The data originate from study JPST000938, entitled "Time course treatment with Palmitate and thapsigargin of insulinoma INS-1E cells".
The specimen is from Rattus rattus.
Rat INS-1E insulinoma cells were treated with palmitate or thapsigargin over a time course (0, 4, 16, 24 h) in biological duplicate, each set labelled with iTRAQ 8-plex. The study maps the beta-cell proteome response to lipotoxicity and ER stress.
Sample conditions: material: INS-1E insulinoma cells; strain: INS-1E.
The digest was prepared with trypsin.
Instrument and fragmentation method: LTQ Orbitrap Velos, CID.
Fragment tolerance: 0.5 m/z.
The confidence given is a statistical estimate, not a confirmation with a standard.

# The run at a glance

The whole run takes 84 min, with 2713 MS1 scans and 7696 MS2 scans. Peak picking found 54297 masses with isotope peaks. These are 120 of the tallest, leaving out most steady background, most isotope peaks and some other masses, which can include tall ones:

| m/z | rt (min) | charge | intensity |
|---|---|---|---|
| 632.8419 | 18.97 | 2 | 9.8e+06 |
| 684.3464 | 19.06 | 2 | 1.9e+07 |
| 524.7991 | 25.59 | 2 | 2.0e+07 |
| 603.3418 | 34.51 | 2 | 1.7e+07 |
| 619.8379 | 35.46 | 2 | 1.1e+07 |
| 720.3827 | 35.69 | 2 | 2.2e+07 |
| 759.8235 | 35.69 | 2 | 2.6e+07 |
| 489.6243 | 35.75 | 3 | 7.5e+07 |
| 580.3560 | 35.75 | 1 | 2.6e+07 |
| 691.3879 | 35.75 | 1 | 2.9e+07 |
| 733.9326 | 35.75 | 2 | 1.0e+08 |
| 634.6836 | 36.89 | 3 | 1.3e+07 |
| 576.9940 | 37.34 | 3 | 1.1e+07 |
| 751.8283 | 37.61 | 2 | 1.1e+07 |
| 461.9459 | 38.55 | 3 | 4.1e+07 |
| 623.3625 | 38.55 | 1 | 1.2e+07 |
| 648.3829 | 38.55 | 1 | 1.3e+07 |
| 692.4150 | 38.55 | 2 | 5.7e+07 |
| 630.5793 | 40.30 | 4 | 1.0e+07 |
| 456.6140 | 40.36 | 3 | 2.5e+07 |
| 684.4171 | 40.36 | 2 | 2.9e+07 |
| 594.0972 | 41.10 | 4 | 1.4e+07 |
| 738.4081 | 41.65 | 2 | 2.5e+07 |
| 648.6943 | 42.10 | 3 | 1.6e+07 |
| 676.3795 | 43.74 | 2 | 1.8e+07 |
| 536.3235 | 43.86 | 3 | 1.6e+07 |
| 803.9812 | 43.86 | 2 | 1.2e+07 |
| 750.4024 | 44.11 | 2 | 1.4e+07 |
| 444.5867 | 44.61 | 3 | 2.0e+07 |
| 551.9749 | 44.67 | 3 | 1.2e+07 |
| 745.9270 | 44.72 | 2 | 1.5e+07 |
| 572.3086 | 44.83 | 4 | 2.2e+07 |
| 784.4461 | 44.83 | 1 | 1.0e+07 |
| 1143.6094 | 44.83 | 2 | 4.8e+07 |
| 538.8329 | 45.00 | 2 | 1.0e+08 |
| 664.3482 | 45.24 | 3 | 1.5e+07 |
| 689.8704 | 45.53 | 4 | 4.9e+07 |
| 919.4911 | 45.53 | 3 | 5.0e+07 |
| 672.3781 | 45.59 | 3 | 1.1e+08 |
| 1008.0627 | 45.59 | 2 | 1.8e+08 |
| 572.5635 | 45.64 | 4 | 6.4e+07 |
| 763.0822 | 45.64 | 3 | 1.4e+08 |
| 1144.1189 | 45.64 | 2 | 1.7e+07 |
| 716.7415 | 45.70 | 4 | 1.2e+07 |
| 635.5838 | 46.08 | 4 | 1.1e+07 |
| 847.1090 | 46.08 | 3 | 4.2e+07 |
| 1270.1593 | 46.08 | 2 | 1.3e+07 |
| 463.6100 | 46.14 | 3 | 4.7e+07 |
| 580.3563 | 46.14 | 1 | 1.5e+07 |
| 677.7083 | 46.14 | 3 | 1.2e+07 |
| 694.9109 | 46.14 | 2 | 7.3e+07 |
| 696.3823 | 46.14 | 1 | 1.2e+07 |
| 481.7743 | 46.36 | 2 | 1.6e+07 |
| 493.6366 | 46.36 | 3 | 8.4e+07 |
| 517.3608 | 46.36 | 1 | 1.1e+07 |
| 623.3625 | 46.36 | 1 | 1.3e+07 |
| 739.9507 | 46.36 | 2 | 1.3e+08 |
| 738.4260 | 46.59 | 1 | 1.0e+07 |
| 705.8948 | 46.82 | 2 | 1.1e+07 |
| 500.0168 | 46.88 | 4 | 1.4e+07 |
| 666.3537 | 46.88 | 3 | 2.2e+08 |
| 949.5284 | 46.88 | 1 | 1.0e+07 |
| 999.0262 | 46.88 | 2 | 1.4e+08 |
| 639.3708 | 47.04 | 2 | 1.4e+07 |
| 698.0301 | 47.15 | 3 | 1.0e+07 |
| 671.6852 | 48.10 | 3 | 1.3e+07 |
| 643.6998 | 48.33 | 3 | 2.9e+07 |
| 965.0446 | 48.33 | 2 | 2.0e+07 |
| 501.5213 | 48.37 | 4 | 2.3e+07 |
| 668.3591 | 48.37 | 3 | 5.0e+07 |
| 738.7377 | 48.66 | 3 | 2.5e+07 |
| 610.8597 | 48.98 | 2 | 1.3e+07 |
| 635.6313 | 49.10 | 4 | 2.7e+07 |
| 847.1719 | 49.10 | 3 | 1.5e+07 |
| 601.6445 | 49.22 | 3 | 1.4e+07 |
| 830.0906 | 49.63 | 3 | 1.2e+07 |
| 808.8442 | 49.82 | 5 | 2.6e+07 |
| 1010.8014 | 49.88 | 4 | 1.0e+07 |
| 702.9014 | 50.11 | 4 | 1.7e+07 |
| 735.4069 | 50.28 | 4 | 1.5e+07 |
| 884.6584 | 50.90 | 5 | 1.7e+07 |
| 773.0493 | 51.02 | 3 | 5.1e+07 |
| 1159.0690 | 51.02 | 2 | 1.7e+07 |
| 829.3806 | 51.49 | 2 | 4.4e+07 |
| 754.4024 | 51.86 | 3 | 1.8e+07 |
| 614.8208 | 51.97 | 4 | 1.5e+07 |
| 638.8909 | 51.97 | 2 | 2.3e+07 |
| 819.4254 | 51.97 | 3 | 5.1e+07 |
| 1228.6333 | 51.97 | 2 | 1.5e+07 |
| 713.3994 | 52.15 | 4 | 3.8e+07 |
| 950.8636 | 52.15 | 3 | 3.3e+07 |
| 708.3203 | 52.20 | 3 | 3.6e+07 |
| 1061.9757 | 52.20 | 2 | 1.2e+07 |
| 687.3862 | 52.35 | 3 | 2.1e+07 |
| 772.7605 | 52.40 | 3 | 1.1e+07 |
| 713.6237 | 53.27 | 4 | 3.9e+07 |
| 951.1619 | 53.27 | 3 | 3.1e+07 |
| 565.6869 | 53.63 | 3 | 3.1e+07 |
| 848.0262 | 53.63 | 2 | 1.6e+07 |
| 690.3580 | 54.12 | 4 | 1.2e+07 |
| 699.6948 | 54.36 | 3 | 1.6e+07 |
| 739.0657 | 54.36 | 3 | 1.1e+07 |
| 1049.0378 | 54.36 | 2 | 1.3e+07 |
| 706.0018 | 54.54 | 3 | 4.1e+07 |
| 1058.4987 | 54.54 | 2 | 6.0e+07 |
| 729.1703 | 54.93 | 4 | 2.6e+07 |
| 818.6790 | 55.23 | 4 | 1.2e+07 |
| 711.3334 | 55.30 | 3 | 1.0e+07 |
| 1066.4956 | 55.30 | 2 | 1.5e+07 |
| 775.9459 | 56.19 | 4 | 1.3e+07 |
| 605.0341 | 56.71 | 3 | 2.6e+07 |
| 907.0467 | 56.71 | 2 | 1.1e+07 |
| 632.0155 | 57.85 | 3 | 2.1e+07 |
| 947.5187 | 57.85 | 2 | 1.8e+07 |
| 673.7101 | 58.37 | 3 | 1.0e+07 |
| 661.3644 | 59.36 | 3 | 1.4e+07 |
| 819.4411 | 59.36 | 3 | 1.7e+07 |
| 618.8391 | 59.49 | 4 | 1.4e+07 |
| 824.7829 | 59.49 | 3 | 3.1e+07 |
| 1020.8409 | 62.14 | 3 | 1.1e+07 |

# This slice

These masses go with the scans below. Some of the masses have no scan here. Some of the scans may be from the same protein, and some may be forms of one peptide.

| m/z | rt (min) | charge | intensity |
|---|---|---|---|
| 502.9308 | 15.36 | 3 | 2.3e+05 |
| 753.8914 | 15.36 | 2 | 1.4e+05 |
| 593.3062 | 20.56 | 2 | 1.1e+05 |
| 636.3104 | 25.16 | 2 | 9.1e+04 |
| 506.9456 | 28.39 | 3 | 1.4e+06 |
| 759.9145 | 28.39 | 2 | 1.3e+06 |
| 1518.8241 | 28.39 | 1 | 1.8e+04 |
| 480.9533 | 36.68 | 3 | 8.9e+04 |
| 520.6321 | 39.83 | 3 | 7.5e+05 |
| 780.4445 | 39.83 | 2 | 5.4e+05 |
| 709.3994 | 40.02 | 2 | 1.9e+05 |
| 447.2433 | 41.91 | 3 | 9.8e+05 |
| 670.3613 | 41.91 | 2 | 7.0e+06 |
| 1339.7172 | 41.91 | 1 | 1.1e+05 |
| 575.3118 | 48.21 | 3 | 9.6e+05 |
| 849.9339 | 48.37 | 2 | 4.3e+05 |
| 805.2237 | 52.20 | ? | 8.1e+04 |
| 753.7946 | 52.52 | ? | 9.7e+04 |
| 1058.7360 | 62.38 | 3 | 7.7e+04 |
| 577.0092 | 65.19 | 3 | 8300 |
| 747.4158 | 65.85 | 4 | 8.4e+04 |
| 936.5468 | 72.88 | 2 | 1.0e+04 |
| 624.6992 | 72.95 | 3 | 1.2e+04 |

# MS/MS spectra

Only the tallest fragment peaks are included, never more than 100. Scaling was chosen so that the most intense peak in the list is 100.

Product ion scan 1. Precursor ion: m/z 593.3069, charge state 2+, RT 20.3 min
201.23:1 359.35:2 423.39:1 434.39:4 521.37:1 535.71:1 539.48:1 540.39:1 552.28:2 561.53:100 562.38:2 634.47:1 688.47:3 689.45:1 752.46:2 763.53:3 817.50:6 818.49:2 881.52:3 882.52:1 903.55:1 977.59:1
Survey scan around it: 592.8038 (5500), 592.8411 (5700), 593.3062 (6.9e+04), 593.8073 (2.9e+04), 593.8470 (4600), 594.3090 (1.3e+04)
Assigned peaks: y4 552.28; y6 +SI 752.46; b1 +(itraq8)-E 434.39; b2 +S 521.37; b3 +I 634.47; b4 +E 763.53
Candidate: (itraq8)-ESIETM(ox)R
Confidence: probable, 90%
Source protein: Transmembrane emp24 domain-containing protein 1 (Tmed1, Q5BK85, Rattus norvegicus)

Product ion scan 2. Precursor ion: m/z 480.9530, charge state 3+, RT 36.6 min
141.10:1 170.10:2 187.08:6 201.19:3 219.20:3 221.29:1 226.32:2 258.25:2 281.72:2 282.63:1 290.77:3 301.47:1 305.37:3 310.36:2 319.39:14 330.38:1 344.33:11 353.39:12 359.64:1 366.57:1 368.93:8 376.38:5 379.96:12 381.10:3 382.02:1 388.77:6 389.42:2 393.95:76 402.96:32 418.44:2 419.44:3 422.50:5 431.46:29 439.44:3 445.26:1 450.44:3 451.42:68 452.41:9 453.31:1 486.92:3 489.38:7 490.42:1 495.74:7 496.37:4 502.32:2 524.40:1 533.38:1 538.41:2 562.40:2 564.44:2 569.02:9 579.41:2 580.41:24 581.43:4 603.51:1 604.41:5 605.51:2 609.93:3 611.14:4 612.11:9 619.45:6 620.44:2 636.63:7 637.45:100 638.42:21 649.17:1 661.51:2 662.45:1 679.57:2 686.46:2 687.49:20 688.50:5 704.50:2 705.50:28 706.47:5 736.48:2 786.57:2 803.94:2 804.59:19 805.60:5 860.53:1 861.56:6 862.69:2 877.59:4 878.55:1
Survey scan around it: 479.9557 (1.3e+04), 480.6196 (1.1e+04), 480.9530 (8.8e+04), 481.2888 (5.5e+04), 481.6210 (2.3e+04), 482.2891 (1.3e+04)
Assigned peaks: y1 +K(itraq8) 451.42; y2 +E 580.41; y2++ 290.77; y3 +G 637.45; y3++ 319.39; y4 +V 736.48; y4++ 368.93; y5++ +T 419.44; b1 +(itraq8)-A 376.38; b2 +L 489.38; b3 +D 604.41; b4 +T 705.50; b4++ 353.39; b5 +V 804.59; b5++ 402.96; b6 +G 861.56; b6++ 431.46; y2-H2O 562.40; y3-H2O 619.45; b4-H2O 687.49; b4-H2O++ 344.33; b5-H2O 786.57; b5-H2O++ 393.95; y1 M+1 452.41; b2 M+1 490.42; y2 M+1 581.43; b3 M+1 605.51; y3-H2O M+1 620.44; y3 M+1 638.42; b4-H2O M+1 688.50; b4 M+1 706.47; b5 M+1 805.60; b6 M+1 862.69
Candidate: (itraq8)-ALDTVGEK(itraq8)
Confidence: confident, 99%
Source protein: Protein UXT (Uxt, Q63ZY7, Rattus norvegicus)

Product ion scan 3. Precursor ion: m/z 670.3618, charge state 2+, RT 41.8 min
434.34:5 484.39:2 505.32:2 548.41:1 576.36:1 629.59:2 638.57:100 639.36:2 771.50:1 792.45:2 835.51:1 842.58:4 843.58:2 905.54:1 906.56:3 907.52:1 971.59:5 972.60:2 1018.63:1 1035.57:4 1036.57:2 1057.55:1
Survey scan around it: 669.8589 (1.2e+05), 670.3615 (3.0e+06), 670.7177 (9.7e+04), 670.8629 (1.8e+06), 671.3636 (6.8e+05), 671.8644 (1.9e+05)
Assigned peaks: y8 906.56; b1 +(itraq8)-E 434.34; b5 792.45; b6 +L 905.54; b7 +L 1018.63; y8 M+1 907.52
Candidate: (itraq8)-EAASELLM(ox)R
Confidence: probable, 90%
Source protein: Spectrin beta chain (Sptbn1, A6JQC5, Rattus norvegicus)

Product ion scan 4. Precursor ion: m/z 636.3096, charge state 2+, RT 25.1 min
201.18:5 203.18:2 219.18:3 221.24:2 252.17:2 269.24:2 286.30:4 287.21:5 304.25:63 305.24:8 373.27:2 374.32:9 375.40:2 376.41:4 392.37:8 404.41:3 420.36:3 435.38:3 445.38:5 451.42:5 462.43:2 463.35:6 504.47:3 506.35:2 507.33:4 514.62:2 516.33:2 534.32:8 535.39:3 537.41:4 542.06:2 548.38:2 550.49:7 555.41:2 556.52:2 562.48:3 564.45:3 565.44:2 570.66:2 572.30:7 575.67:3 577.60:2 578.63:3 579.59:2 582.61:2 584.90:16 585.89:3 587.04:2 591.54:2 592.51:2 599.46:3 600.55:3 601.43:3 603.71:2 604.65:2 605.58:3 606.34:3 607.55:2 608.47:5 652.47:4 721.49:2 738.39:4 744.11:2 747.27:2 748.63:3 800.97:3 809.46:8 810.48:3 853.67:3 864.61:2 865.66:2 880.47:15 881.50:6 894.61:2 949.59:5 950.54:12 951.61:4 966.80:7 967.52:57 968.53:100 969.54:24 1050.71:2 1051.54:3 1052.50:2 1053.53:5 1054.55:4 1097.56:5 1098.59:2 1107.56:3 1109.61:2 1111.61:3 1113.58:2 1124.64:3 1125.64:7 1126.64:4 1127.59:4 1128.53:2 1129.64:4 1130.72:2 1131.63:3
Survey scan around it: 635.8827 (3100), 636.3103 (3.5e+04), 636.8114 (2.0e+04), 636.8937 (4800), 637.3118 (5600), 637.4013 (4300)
Assigned peaks: y2 +ER 304.25; y5 +TW(diox)D 738.39; y6 +A 809.46; y7 +A 880.47; b1 +(itraq8)-S 392.37; b2 +A 463.35; b3 +A 534.32; b6 +TW(diox)D 968.53; b7 +E 1097.56; y2-NH3 287.21; b2-H2O 445.38; b3-H2O 516.33; b6-H2O 950.54; a2 435.38; a3 506.35; b3 M+1 535.39; y6 M+1 810.48; y7 M+1 881.50; b6-H2O M+1 951.61; b6 M+1 969.54; b7 M+1 1098.59
Candidate: (itraq8)-SAATW(diox)DER
Confidence: likely, 80%
Competing matches: another sequence or form (unlikely, 20%)
Source protein: Spectrin beta chain (Sptbn1, A6JQC5, Rattus norvegicus), if the peptide is right

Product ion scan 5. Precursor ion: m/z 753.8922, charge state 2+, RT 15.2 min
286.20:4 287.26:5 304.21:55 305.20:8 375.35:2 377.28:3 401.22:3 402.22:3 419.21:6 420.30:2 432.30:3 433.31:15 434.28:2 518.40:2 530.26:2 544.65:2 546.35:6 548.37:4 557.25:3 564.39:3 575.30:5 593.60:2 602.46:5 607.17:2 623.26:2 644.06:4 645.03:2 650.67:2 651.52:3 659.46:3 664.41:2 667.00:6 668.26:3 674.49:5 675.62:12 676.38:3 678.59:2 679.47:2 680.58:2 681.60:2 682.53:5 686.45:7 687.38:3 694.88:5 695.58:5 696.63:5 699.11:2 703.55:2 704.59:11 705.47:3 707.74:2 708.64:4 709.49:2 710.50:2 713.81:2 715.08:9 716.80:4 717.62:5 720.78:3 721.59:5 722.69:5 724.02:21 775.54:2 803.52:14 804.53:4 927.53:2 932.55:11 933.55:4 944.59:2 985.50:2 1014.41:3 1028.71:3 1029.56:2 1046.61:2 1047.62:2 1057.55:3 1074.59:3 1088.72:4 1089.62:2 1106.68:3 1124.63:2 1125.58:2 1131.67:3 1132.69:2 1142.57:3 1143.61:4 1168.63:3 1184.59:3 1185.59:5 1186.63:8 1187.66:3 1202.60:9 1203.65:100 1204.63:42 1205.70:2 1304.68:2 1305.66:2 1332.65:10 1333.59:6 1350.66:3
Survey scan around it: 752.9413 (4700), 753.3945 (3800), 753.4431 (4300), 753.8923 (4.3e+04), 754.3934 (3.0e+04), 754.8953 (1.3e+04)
Assigned peaks: y2 +ER 304.21; y3 +D 419.21; y4 +R 575.30; y8 1074.59; b1 +(itraq8)-Q 433.31; b2 +I 546.35; b3 +Q 674.49; b4 +E 803.52; b5 +E 932.55; b6 +R 1088.72; b7 +D 1203.65; b8 +E 1332.65; y2-H2O 286.20; y3-H2O 401.22; y5-H2O 686.45; y8-NH3 1057.55; b7-H2O 1185.59; b7-NH3 1186.63; a2 518.40; a4 775.54; a8 1304.68; y3 M+1 420.30; b1 M+1 434.28; b4 M+1 804.53; b5 M+1 933.55; b6 M+1 1089.62; b7-NH3 M+1 1187.66; b7 M+1 1204.63; b8 M+1 1333.59
Candidate: (itraq8)-QIQEERDER
Confidence: confident, 99%
Source protein: U2 snRNP-associated SURP motif-containing protein (U2surp, A0A8I5ZXP5, Rattus norvegicus)

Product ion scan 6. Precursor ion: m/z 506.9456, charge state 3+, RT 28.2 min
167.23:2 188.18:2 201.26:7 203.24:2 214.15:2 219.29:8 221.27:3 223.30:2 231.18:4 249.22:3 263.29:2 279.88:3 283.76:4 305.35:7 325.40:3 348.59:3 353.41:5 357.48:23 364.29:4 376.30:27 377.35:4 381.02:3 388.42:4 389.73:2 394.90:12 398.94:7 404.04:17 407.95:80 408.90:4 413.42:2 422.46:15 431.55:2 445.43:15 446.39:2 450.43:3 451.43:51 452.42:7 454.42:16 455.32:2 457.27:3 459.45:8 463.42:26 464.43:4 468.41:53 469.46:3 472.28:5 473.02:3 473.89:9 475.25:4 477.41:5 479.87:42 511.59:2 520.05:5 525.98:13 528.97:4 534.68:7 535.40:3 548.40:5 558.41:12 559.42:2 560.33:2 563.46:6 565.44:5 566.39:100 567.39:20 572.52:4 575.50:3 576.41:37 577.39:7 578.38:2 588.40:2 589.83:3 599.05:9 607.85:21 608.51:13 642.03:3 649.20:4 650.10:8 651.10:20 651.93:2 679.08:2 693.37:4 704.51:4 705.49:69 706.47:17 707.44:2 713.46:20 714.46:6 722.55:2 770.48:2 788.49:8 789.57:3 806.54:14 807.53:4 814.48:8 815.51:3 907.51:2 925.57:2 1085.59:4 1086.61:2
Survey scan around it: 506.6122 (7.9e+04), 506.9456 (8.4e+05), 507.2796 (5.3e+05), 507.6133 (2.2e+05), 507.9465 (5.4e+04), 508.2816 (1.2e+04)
Assigned peaks: y1 +K(itraq8) 451.43; y2 +D 566.39; y3 +M(ox) 713.46; y3++ 357.48; y4 +T 814.48; y4++ 407.95; y5++ +E 472.28; y6++ +L 528.97; y7++ +S 572.52; b1 +(itraq8)-A 376.30; b3 +SL 576.41; b4 +E 705.49; b5 +T 806.54; b5++ 404.04; b2-H2O 445.43; b3-H2O 558.41; b5-H2O 788.49; b5-H2O++ 394.90; b6-H2O++ 468.41; b7-H2O++ 525.98; b2 or y5-H2O++ 463.42; b1 M+1 377.35; b2-H2O M+1 446.39; y1 M+1 452.42; b3-H2O M+1 559.42; y2 M+1 567.39; b3 M+1 577.39; b4 M+1 706.47; y3 M+1 714.46; b5-H2O M+1 789.57; b5 M+1 807.53; y4 M+1 815.51
Candidate: (itraq8)-ASLETM(ox)DK(itraq8)
Confidence: confident, 99%
Source protein: Fatty-acid amide hydrolase 1 (Faah, P97612, Rattus norvegicus)

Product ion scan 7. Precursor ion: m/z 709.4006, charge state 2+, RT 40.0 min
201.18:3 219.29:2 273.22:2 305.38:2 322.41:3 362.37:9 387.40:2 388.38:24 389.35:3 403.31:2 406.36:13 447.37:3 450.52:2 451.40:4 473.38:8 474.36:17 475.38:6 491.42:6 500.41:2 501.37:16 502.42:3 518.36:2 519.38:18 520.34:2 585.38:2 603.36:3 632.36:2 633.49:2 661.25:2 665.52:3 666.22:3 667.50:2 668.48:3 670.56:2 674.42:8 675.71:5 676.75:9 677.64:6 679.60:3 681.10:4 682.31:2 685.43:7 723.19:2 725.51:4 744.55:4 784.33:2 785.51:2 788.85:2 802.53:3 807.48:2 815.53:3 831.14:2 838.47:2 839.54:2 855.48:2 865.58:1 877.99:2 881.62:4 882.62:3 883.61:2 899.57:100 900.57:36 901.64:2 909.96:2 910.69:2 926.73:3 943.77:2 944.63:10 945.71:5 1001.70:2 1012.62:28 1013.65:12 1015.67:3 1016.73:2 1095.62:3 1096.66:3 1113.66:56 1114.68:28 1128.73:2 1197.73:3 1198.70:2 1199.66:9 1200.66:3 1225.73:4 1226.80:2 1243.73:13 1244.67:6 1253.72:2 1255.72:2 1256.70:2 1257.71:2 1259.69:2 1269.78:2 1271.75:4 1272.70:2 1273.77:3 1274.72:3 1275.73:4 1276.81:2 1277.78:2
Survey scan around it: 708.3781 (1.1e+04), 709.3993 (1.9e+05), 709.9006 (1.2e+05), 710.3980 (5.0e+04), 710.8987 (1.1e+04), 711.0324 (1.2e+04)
Assigned peaks: y3 +LDR 403.31; y4 +A 474.36; y5 +E 603.36; y6 +A 674.42; y7 +Q 802.53; y8 +P 899.57; y9 +L 1012.62; b1 +(itraq8)-T 406.36; b2 +L 519.38; b4 +PQ 744.55; b5 +A 815.53; b6 +E 944.63; b7 +A 1015.67; b8 +L 1128.73; b9 +D 1243.73; y8-H2O 881.62; b2-H2O 501.37; b9-H2O 1225.73; a2 491.42; y4 M+1 475.38; b2 M+1 520.34; y8 M+1 900.57; b6 M+1 945.71; y9 M+1 1013.65; b7 M+1 1016.73; b9 M+1 1244.67
Candidate: (itraq8)-TLPQAEALDR
Confidence: confident, 99%
Source protein: GTP:AMP phosphotransferase AK3, mitochondrial (Ak3, P29411, Rattus norvegicus)

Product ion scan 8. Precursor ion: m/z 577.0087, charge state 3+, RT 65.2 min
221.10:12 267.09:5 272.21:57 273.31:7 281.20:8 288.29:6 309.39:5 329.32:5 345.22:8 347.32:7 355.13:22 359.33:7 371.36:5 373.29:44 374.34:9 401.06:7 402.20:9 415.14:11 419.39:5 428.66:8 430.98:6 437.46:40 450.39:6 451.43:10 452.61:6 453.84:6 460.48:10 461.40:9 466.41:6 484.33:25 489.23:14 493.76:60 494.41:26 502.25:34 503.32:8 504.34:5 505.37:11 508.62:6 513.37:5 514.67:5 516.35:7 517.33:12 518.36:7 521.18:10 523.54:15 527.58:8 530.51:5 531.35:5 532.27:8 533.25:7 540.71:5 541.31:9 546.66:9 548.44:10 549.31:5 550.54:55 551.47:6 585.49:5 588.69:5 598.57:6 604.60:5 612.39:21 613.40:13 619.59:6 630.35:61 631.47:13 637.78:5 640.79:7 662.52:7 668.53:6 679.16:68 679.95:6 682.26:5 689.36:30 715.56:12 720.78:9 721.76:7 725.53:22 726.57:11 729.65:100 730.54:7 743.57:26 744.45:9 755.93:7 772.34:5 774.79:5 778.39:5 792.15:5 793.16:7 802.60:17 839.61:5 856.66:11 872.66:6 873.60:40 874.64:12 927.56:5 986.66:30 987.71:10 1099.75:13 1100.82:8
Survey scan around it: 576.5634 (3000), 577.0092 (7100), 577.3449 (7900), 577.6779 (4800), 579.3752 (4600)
Assigned peaks: y2 +PR 272.21; y3 +T 373.29; y4 +E 502.25; y5 +Q 630.35; y6 +L 743.57; y7 +L 856.66; y8 +A 927.56; y9++ +L 521.18; b2 +(itraq8)-AE 505.37; b4 +LA 689.36; b5 +L 802.60; b6 +A 873.60; b6++ 437.46; b7 +L 986.66; b7++ 493.76; b8 +L 1099.75; b8++ 550.54; b10++ +QE 679.16; b11++ +T 729.65; y4-H2O 484.33; y5-H2O 612.39; y3 M+1 374.34; y4 M+1 503.32; y5 M+1 631.47; y6 M+1 744.45; b6 M+1 874.64; b7 M+1 987.71; b8 M+1 1100.82
Candidate: (itraq8)-AELALALLQETPR
Confidence: confident, 99%
Source protein: RBR-type E3 ubiquitin transferase (Rnf31, E9PU29, Rattus norvegicus)

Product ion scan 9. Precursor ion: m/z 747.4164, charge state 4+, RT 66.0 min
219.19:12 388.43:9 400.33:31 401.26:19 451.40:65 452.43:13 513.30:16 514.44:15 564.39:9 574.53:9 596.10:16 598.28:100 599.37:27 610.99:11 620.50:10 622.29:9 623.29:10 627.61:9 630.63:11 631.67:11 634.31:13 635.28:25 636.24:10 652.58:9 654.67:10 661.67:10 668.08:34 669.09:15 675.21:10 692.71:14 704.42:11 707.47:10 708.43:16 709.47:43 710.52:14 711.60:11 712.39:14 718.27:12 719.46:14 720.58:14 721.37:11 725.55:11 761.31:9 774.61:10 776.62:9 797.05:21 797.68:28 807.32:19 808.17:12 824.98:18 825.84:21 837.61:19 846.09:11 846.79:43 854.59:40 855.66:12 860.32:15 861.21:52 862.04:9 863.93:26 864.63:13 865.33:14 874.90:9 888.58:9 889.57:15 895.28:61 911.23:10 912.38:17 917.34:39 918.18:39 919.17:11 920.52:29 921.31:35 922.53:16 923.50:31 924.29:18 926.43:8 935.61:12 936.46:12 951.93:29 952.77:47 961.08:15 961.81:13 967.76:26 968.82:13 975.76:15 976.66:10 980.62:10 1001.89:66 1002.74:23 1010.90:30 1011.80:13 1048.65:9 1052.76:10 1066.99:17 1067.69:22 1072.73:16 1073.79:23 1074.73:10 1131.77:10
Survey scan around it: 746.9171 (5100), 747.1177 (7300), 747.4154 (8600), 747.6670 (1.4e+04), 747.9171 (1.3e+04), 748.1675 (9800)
Assigned peaks: y1 +K(itraq8) 451.40; y2 +F 598.28; y4 +QQ 854.59; y5 +L 967.76; b7 1073.79; b9++ +FN 668.08; b11++ +EE 797.05; b12++ +G 825.84; b13++ +A 861.21; b14++ +L 917.34; b15++ +S 961.08; b16++ +V 1010.90; b16-H2O++ 1001.89; y1 M+1 452.43; y2 M+1 599.37; y4 M+1 855.66; y5 M+1 968.82; b7 M+1 1074.73
Candidate: (itraq8)-AIDALREFNEEGALSVLQQFK(itraq8)
Confidence: confident, 99%
Source protein: Heterogeneous nuclear ribonucleoprotein Q (Hnrnpr, Q566E4, Rattus norvegicus)

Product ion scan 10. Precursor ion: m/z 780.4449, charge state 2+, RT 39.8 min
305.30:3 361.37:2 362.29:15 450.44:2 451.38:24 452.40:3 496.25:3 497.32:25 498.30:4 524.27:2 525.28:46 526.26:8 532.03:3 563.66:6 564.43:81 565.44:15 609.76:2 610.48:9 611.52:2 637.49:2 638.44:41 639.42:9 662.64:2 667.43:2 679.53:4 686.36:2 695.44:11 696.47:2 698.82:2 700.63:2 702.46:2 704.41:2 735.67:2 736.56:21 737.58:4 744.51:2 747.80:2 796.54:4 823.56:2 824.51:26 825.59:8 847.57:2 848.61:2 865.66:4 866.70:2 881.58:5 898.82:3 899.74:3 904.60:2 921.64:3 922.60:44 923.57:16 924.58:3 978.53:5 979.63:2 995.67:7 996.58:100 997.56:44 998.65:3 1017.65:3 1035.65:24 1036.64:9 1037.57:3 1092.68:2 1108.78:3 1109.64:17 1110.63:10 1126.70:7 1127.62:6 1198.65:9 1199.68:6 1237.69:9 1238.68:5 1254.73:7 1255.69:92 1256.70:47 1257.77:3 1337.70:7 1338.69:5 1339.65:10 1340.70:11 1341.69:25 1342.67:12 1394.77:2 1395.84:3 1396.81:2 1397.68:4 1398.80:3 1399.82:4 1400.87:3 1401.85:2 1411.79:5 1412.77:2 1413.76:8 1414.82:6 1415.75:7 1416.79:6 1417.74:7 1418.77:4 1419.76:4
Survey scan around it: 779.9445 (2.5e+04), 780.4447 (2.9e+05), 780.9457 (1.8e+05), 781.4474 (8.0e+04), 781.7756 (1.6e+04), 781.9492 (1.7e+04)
Assigned peaks: y1 +K(itraq8) 451.38; y2 +I 564.43; y3 +D 679.53; y4 +G 736.56; y5 +E 865.66; y6 +G 922.60; y7 +I 1035.65; y8 +Y 1198.65; b1 +(itraq8)-G 362.29; b2 +Y 525.28; b3 +I 638.44; b4 +G 695.44; b5 +E 824.51; b6 +G 881.58; b7 +D 996.58; b8 +I 1109.64; y5-H2O 847.57; y6-H2O 904.60; y7-H2O 1017.65; b7-H2O 978.53; a2 497.32; a3 610.48; a5 796.54; y1 M+1 452.40; b2 M+1 526.26; y2 M+1 565.44; b3 M+1 639.42; b4 M+1 696.47; y4 M+1 737.58; b5 M+1 825.59; y5 M+1 866.70; y6 M+1 923.57; b7-H2O M+1 979.63; b7 M+1 997.56; y7 M+1 1036.64; b8 M+1 1110.63; y8 M+1 1199.68
Candidate: (itraq8)-GYIGEGDIK(itraq8)
Confidence: confident, 99%
Source protein: Acyl-coenzyme A thioesterase 8 (Acot8, Q8VHK0, Rattus norvegicus)

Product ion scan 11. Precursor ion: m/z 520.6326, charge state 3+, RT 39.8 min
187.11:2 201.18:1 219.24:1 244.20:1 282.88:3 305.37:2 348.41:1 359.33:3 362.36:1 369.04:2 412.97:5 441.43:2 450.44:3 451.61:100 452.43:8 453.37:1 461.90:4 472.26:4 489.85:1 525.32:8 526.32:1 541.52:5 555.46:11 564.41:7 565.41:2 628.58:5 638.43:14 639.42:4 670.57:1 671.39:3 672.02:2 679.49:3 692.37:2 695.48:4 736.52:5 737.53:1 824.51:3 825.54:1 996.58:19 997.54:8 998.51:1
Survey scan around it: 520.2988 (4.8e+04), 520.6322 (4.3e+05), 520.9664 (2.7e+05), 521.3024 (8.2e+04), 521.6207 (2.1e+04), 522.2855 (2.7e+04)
The same neutral mass as scan 10, in a different charge state and at about the same time. Shared peaks include scan 10's b3, b4, b5, b7, y1, y2, y3 and y4.
Assigned peaks: y1 +K(itraq8) 451.61; y2 +I 564.41; y2++ 282.88; y3 +D 679.49; y4 +G 736.52; y6++ +GE 461.90; b2 +(itraq8)-GY 525.32; b3 +I 638.43; b4 +G 695.48; b5 +E 824.51; b5++ 412.97; b7 +GD 996.58; b8++ +I 555.46; y1 M+1 452.43; b2 M+1 526.32; y2 M+1 565.41; b3 M+1 639.42; y4 M+1 737.53; b5 M+1 825.54; b7 M+1 997.54
Candidate: (itraq8)-GYIGEGDIK(itraq8)
Confidence: confident, 99%
Source protein: Acyl-coenzyme A thioesterase 8 (Acot8, Q8VHK0, Rattus norvegicus)

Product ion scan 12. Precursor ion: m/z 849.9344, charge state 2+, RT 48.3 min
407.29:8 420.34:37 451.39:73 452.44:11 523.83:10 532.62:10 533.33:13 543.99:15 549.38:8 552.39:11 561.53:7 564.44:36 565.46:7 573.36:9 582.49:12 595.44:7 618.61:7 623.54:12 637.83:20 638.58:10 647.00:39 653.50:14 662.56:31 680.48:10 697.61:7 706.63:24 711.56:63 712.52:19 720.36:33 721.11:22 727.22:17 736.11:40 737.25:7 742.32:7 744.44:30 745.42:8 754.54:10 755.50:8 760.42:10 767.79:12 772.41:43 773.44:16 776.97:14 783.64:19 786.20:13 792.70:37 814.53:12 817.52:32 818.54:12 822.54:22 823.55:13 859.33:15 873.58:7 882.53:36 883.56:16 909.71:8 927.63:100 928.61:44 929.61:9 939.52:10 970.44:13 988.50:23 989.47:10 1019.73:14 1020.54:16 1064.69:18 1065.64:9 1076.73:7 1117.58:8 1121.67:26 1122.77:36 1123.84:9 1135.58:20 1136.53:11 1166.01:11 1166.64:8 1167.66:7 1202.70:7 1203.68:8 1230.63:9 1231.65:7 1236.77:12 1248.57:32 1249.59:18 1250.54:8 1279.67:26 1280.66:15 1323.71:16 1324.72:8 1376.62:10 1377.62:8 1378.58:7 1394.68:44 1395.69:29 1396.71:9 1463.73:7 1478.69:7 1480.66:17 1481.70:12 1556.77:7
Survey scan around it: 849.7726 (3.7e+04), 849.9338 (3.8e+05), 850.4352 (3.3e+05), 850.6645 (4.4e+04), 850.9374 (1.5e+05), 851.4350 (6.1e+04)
Assigned peaks: no assignments
Candidate: no confident match

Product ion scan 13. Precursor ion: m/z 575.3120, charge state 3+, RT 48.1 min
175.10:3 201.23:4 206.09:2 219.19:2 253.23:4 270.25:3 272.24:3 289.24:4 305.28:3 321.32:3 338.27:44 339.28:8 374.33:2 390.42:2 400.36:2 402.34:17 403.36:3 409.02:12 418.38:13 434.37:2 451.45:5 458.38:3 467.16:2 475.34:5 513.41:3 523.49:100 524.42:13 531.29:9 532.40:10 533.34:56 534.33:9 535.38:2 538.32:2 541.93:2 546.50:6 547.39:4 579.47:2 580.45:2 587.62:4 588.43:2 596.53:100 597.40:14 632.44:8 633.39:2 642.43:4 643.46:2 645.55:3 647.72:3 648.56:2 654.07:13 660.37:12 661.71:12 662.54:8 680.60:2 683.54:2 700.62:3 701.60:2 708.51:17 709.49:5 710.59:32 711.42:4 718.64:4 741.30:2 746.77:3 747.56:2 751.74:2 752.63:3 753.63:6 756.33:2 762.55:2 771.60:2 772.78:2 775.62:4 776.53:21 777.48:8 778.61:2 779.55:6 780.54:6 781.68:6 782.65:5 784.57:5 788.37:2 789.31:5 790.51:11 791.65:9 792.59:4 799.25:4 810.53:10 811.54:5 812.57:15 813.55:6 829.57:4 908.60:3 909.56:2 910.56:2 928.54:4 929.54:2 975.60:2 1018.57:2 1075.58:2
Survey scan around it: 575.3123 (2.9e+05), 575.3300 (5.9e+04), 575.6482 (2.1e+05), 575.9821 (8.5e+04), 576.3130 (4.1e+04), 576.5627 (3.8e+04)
Assigned peaks: y1 +R 175.10; y3 +GG 289.24; y4 +I 402.34; y5 +E 531.29; y6 +E 660.37; y7++ +R 409.02; y10++ +VFE 596.53; y11++ +D 654.07; b1 +(itraq8)-I 418.38; b2 +D 533.34; b3 +V 632.44; b4 +F 779.55; b5 +E 908.60; b8++ +REE 661.71; y4 M+1 403.36; b2 M+1 534.33; b3 M+1 633.39
Candidate: (itraq8)-IDVFEREEIGGR
Confidence: confident, 99%
Source protein: Prenylcysteine oxidase 1 (Pcyox1, Q99ML5, Rattus norvegicus)

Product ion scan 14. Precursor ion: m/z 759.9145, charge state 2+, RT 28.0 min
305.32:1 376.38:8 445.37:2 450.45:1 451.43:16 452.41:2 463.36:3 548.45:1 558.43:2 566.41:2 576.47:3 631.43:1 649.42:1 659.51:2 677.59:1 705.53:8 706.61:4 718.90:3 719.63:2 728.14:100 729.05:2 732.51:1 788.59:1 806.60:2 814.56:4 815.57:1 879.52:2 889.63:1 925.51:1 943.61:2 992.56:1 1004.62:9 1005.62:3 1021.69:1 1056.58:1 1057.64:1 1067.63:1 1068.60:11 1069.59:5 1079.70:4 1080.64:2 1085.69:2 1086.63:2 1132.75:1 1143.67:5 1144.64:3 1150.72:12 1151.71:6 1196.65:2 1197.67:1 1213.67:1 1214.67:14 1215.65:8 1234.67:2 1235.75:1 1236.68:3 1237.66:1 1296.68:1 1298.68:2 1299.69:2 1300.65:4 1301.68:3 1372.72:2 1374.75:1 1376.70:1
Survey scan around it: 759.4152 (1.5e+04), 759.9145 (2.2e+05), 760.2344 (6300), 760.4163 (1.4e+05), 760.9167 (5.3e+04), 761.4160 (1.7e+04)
Same neutral mass as scan 6, in a different charge state and at about the same time. Shared peaks include that scan's b1, b3, b4, y1 and y4.
Assigned peaks: y1 +K(itraq8) 451.43; y4 +TM(ox)D 814.56; y5 +E 943.61; y7 +SL 1143.67; b1 +(itraq8)-A 376.38; b2 +S 463.36; b3 +L 576.47; b4 +E 705.53; b7 +TM(ox)D 1068.60; b2-H2O 445.37; b3-H2O 558.43; y1 M+1 452.41; b4 M+1 706.61; y4 M+1 815.57; b7 M+1 1069.59; y7 M+1 1144.64
Candidate: (itraq8)-ASLETM(ox)DK(itraq8)
Confidence: confident, 99%
Source protein: Fatty-acid amide hydrolase 1 (Faah, P97612, Rattus norvegicus)

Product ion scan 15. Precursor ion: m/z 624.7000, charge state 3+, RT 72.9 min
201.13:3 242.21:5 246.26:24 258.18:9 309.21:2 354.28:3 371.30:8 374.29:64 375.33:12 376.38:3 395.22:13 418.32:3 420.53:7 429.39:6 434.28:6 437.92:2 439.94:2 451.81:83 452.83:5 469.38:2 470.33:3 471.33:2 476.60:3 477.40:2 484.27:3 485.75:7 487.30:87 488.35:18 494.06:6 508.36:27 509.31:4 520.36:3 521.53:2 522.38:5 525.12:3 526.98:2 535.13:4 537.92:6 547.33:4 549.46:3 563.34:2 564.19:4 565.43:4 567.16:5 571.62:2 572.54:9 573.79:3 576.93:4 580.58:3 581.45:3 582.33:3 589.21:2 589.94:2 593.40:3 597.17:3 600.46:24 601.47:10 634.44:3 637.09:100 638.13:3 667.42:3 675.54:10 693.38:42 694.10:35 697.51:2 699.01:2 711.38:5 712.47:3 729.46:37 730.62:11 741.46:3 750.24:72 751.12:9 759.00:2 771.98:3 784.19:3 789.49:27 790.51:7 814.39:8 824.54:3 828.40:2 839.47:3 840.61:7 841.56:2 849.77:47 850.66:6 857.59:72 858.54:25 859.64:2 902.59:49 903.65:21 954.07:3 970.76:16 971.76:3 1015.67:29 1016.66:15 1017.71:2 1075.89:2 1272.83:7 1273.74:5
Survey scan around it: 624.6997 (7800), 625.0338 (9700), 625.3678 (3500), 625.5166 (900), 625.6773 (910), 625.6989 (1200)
Assigned peaks: y2 +AR 246.26; y3 +Q 374.29; y4 +L 487.30; y5 +L 600.46; y6 +E 729.46; y7 +Q 857.59; y7++ 429.39; y8 +I 970.76; b1 +(itraq8)-E 434.28; b2 +L 547.33; b3 +Q 675.54; b4 +N 789.49; b4++ 395.22; b5 +L 902.59; b5++ 451.81; b6 +I 1015.67; b6++ 508.36; b7++ +Q 572.54; b8 +E 1272.83; b8++ 637.09; b9++ +L 693.38; b10++ +L 750.24; b11++ +Q 814.39; b12++ +A 849.77; y4-H2O 469.38; y4-NH3 470.33; y3 M+1 375.33; y4 M+1 488.35; y5 M+1 601.47; y6 M+1 730.62; b4 M+1 790.51; y7 M+1 858.54; b5 M+1 903.65; y8 M+1 971.76; b6 M+1 1016.66; b8 M+1 1273.74
Candidate: (itraq8)-ELQNLIQELLQAR
Confidence: confident, 99%
Source protein: Calbindin (Calb1, P07171, Rattus norvegicus)

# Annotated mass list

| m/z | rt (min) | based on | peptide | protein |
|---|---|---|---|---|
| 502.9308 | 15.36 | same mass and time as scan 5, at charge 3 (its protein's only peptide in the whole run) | (itraq8)-QIQEERDER | U2surp (rests on one peptide) |
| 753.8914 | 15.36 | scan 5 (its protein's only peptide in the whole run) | (itraq8)-QIQEERDER | U2surp (rests on one peptide) |
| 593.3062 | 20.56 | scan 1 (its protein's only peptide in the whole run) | (itraq8)-ESIETM(ox)R | Tmed1 (rests on one peptide) |
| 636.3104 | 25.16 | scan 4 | (itraq8)-SAATW(diox)DER (uncertain) | Sptbn1, if the peptide is right |
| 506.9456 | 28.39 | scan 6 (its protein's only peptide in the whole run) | (itraq8)-ASLETM(ox)DK(itraq8) | Faah (rests on one peptide) |
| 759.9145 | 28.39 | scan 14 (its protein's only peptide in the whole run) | (itraq8)-ASLETM(ox)DK(itraq8) | Faah (rests on one peptide) |
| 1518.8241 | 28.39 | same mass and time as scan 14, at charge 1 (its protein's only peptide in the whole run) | (itraq8)-ASLETM(ox)DK(itraq8) | Faah (rests on one peptide) |
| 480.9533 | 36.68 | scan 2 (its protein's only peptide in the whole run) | (itraq8)-ALDTVGEK(itraq8) | Uxt (rests on one peptide) |
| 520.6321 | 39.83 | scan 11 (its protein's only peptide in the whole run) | (itraq8)-GYIGEGDIK(itraq8) | Acot8 (rests on one peptide) |
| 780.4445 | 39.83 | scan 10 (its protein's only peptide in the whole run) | (itraq8)-GYIGEGDIK(itraq8) | Acot8 (rests on one peptide) |
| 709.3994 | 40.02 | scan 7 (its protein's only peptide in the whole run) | (itraq8)-TLPQAEALDR | Ak3 (rests on one peptide) |
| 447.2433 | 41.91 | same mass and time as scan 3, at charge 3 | (itraq8)-EAASELLM(ox)R | Sptbn1 |
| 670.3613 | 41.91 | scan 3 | (itraq8)-EAASELLM(ox)R | Sptbn1 |
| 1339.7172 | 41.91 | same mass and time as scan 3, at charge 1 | (itraq8)-EAASELLM(ox)R | Sptbn1 |
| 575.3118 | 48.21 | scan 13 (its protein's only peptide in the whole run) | (itraq8)-IDVFEREEIGGR | Pcyox1 (rests on one peptide) |
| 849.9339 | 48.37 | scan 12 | no label | - |
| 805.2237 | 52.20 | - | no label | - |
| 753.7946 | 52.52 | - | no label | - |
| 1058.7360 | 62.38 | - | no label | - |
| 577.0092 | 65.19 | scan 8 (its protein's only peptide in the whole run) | (itraq8)-AELALALLQETPR | Rnf31 (rests on one peptide) |
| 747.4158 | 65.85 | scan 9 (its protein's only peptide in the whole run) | (itraq8)-AIDALREFNEEGALSVLQQFK(itraq8) | Hnrnpr (rests on one peptide) |
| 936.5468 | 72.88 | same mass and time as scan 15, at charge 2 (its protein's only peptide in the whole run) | (itraq8)-ELQNLIQELLQAR | Calb1 (rests on one peptide) |
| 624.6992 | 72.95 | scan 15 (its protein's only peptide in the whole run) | (itraq8)-ELQNLIQELLQAR | Calb1 (rests on one peptide) |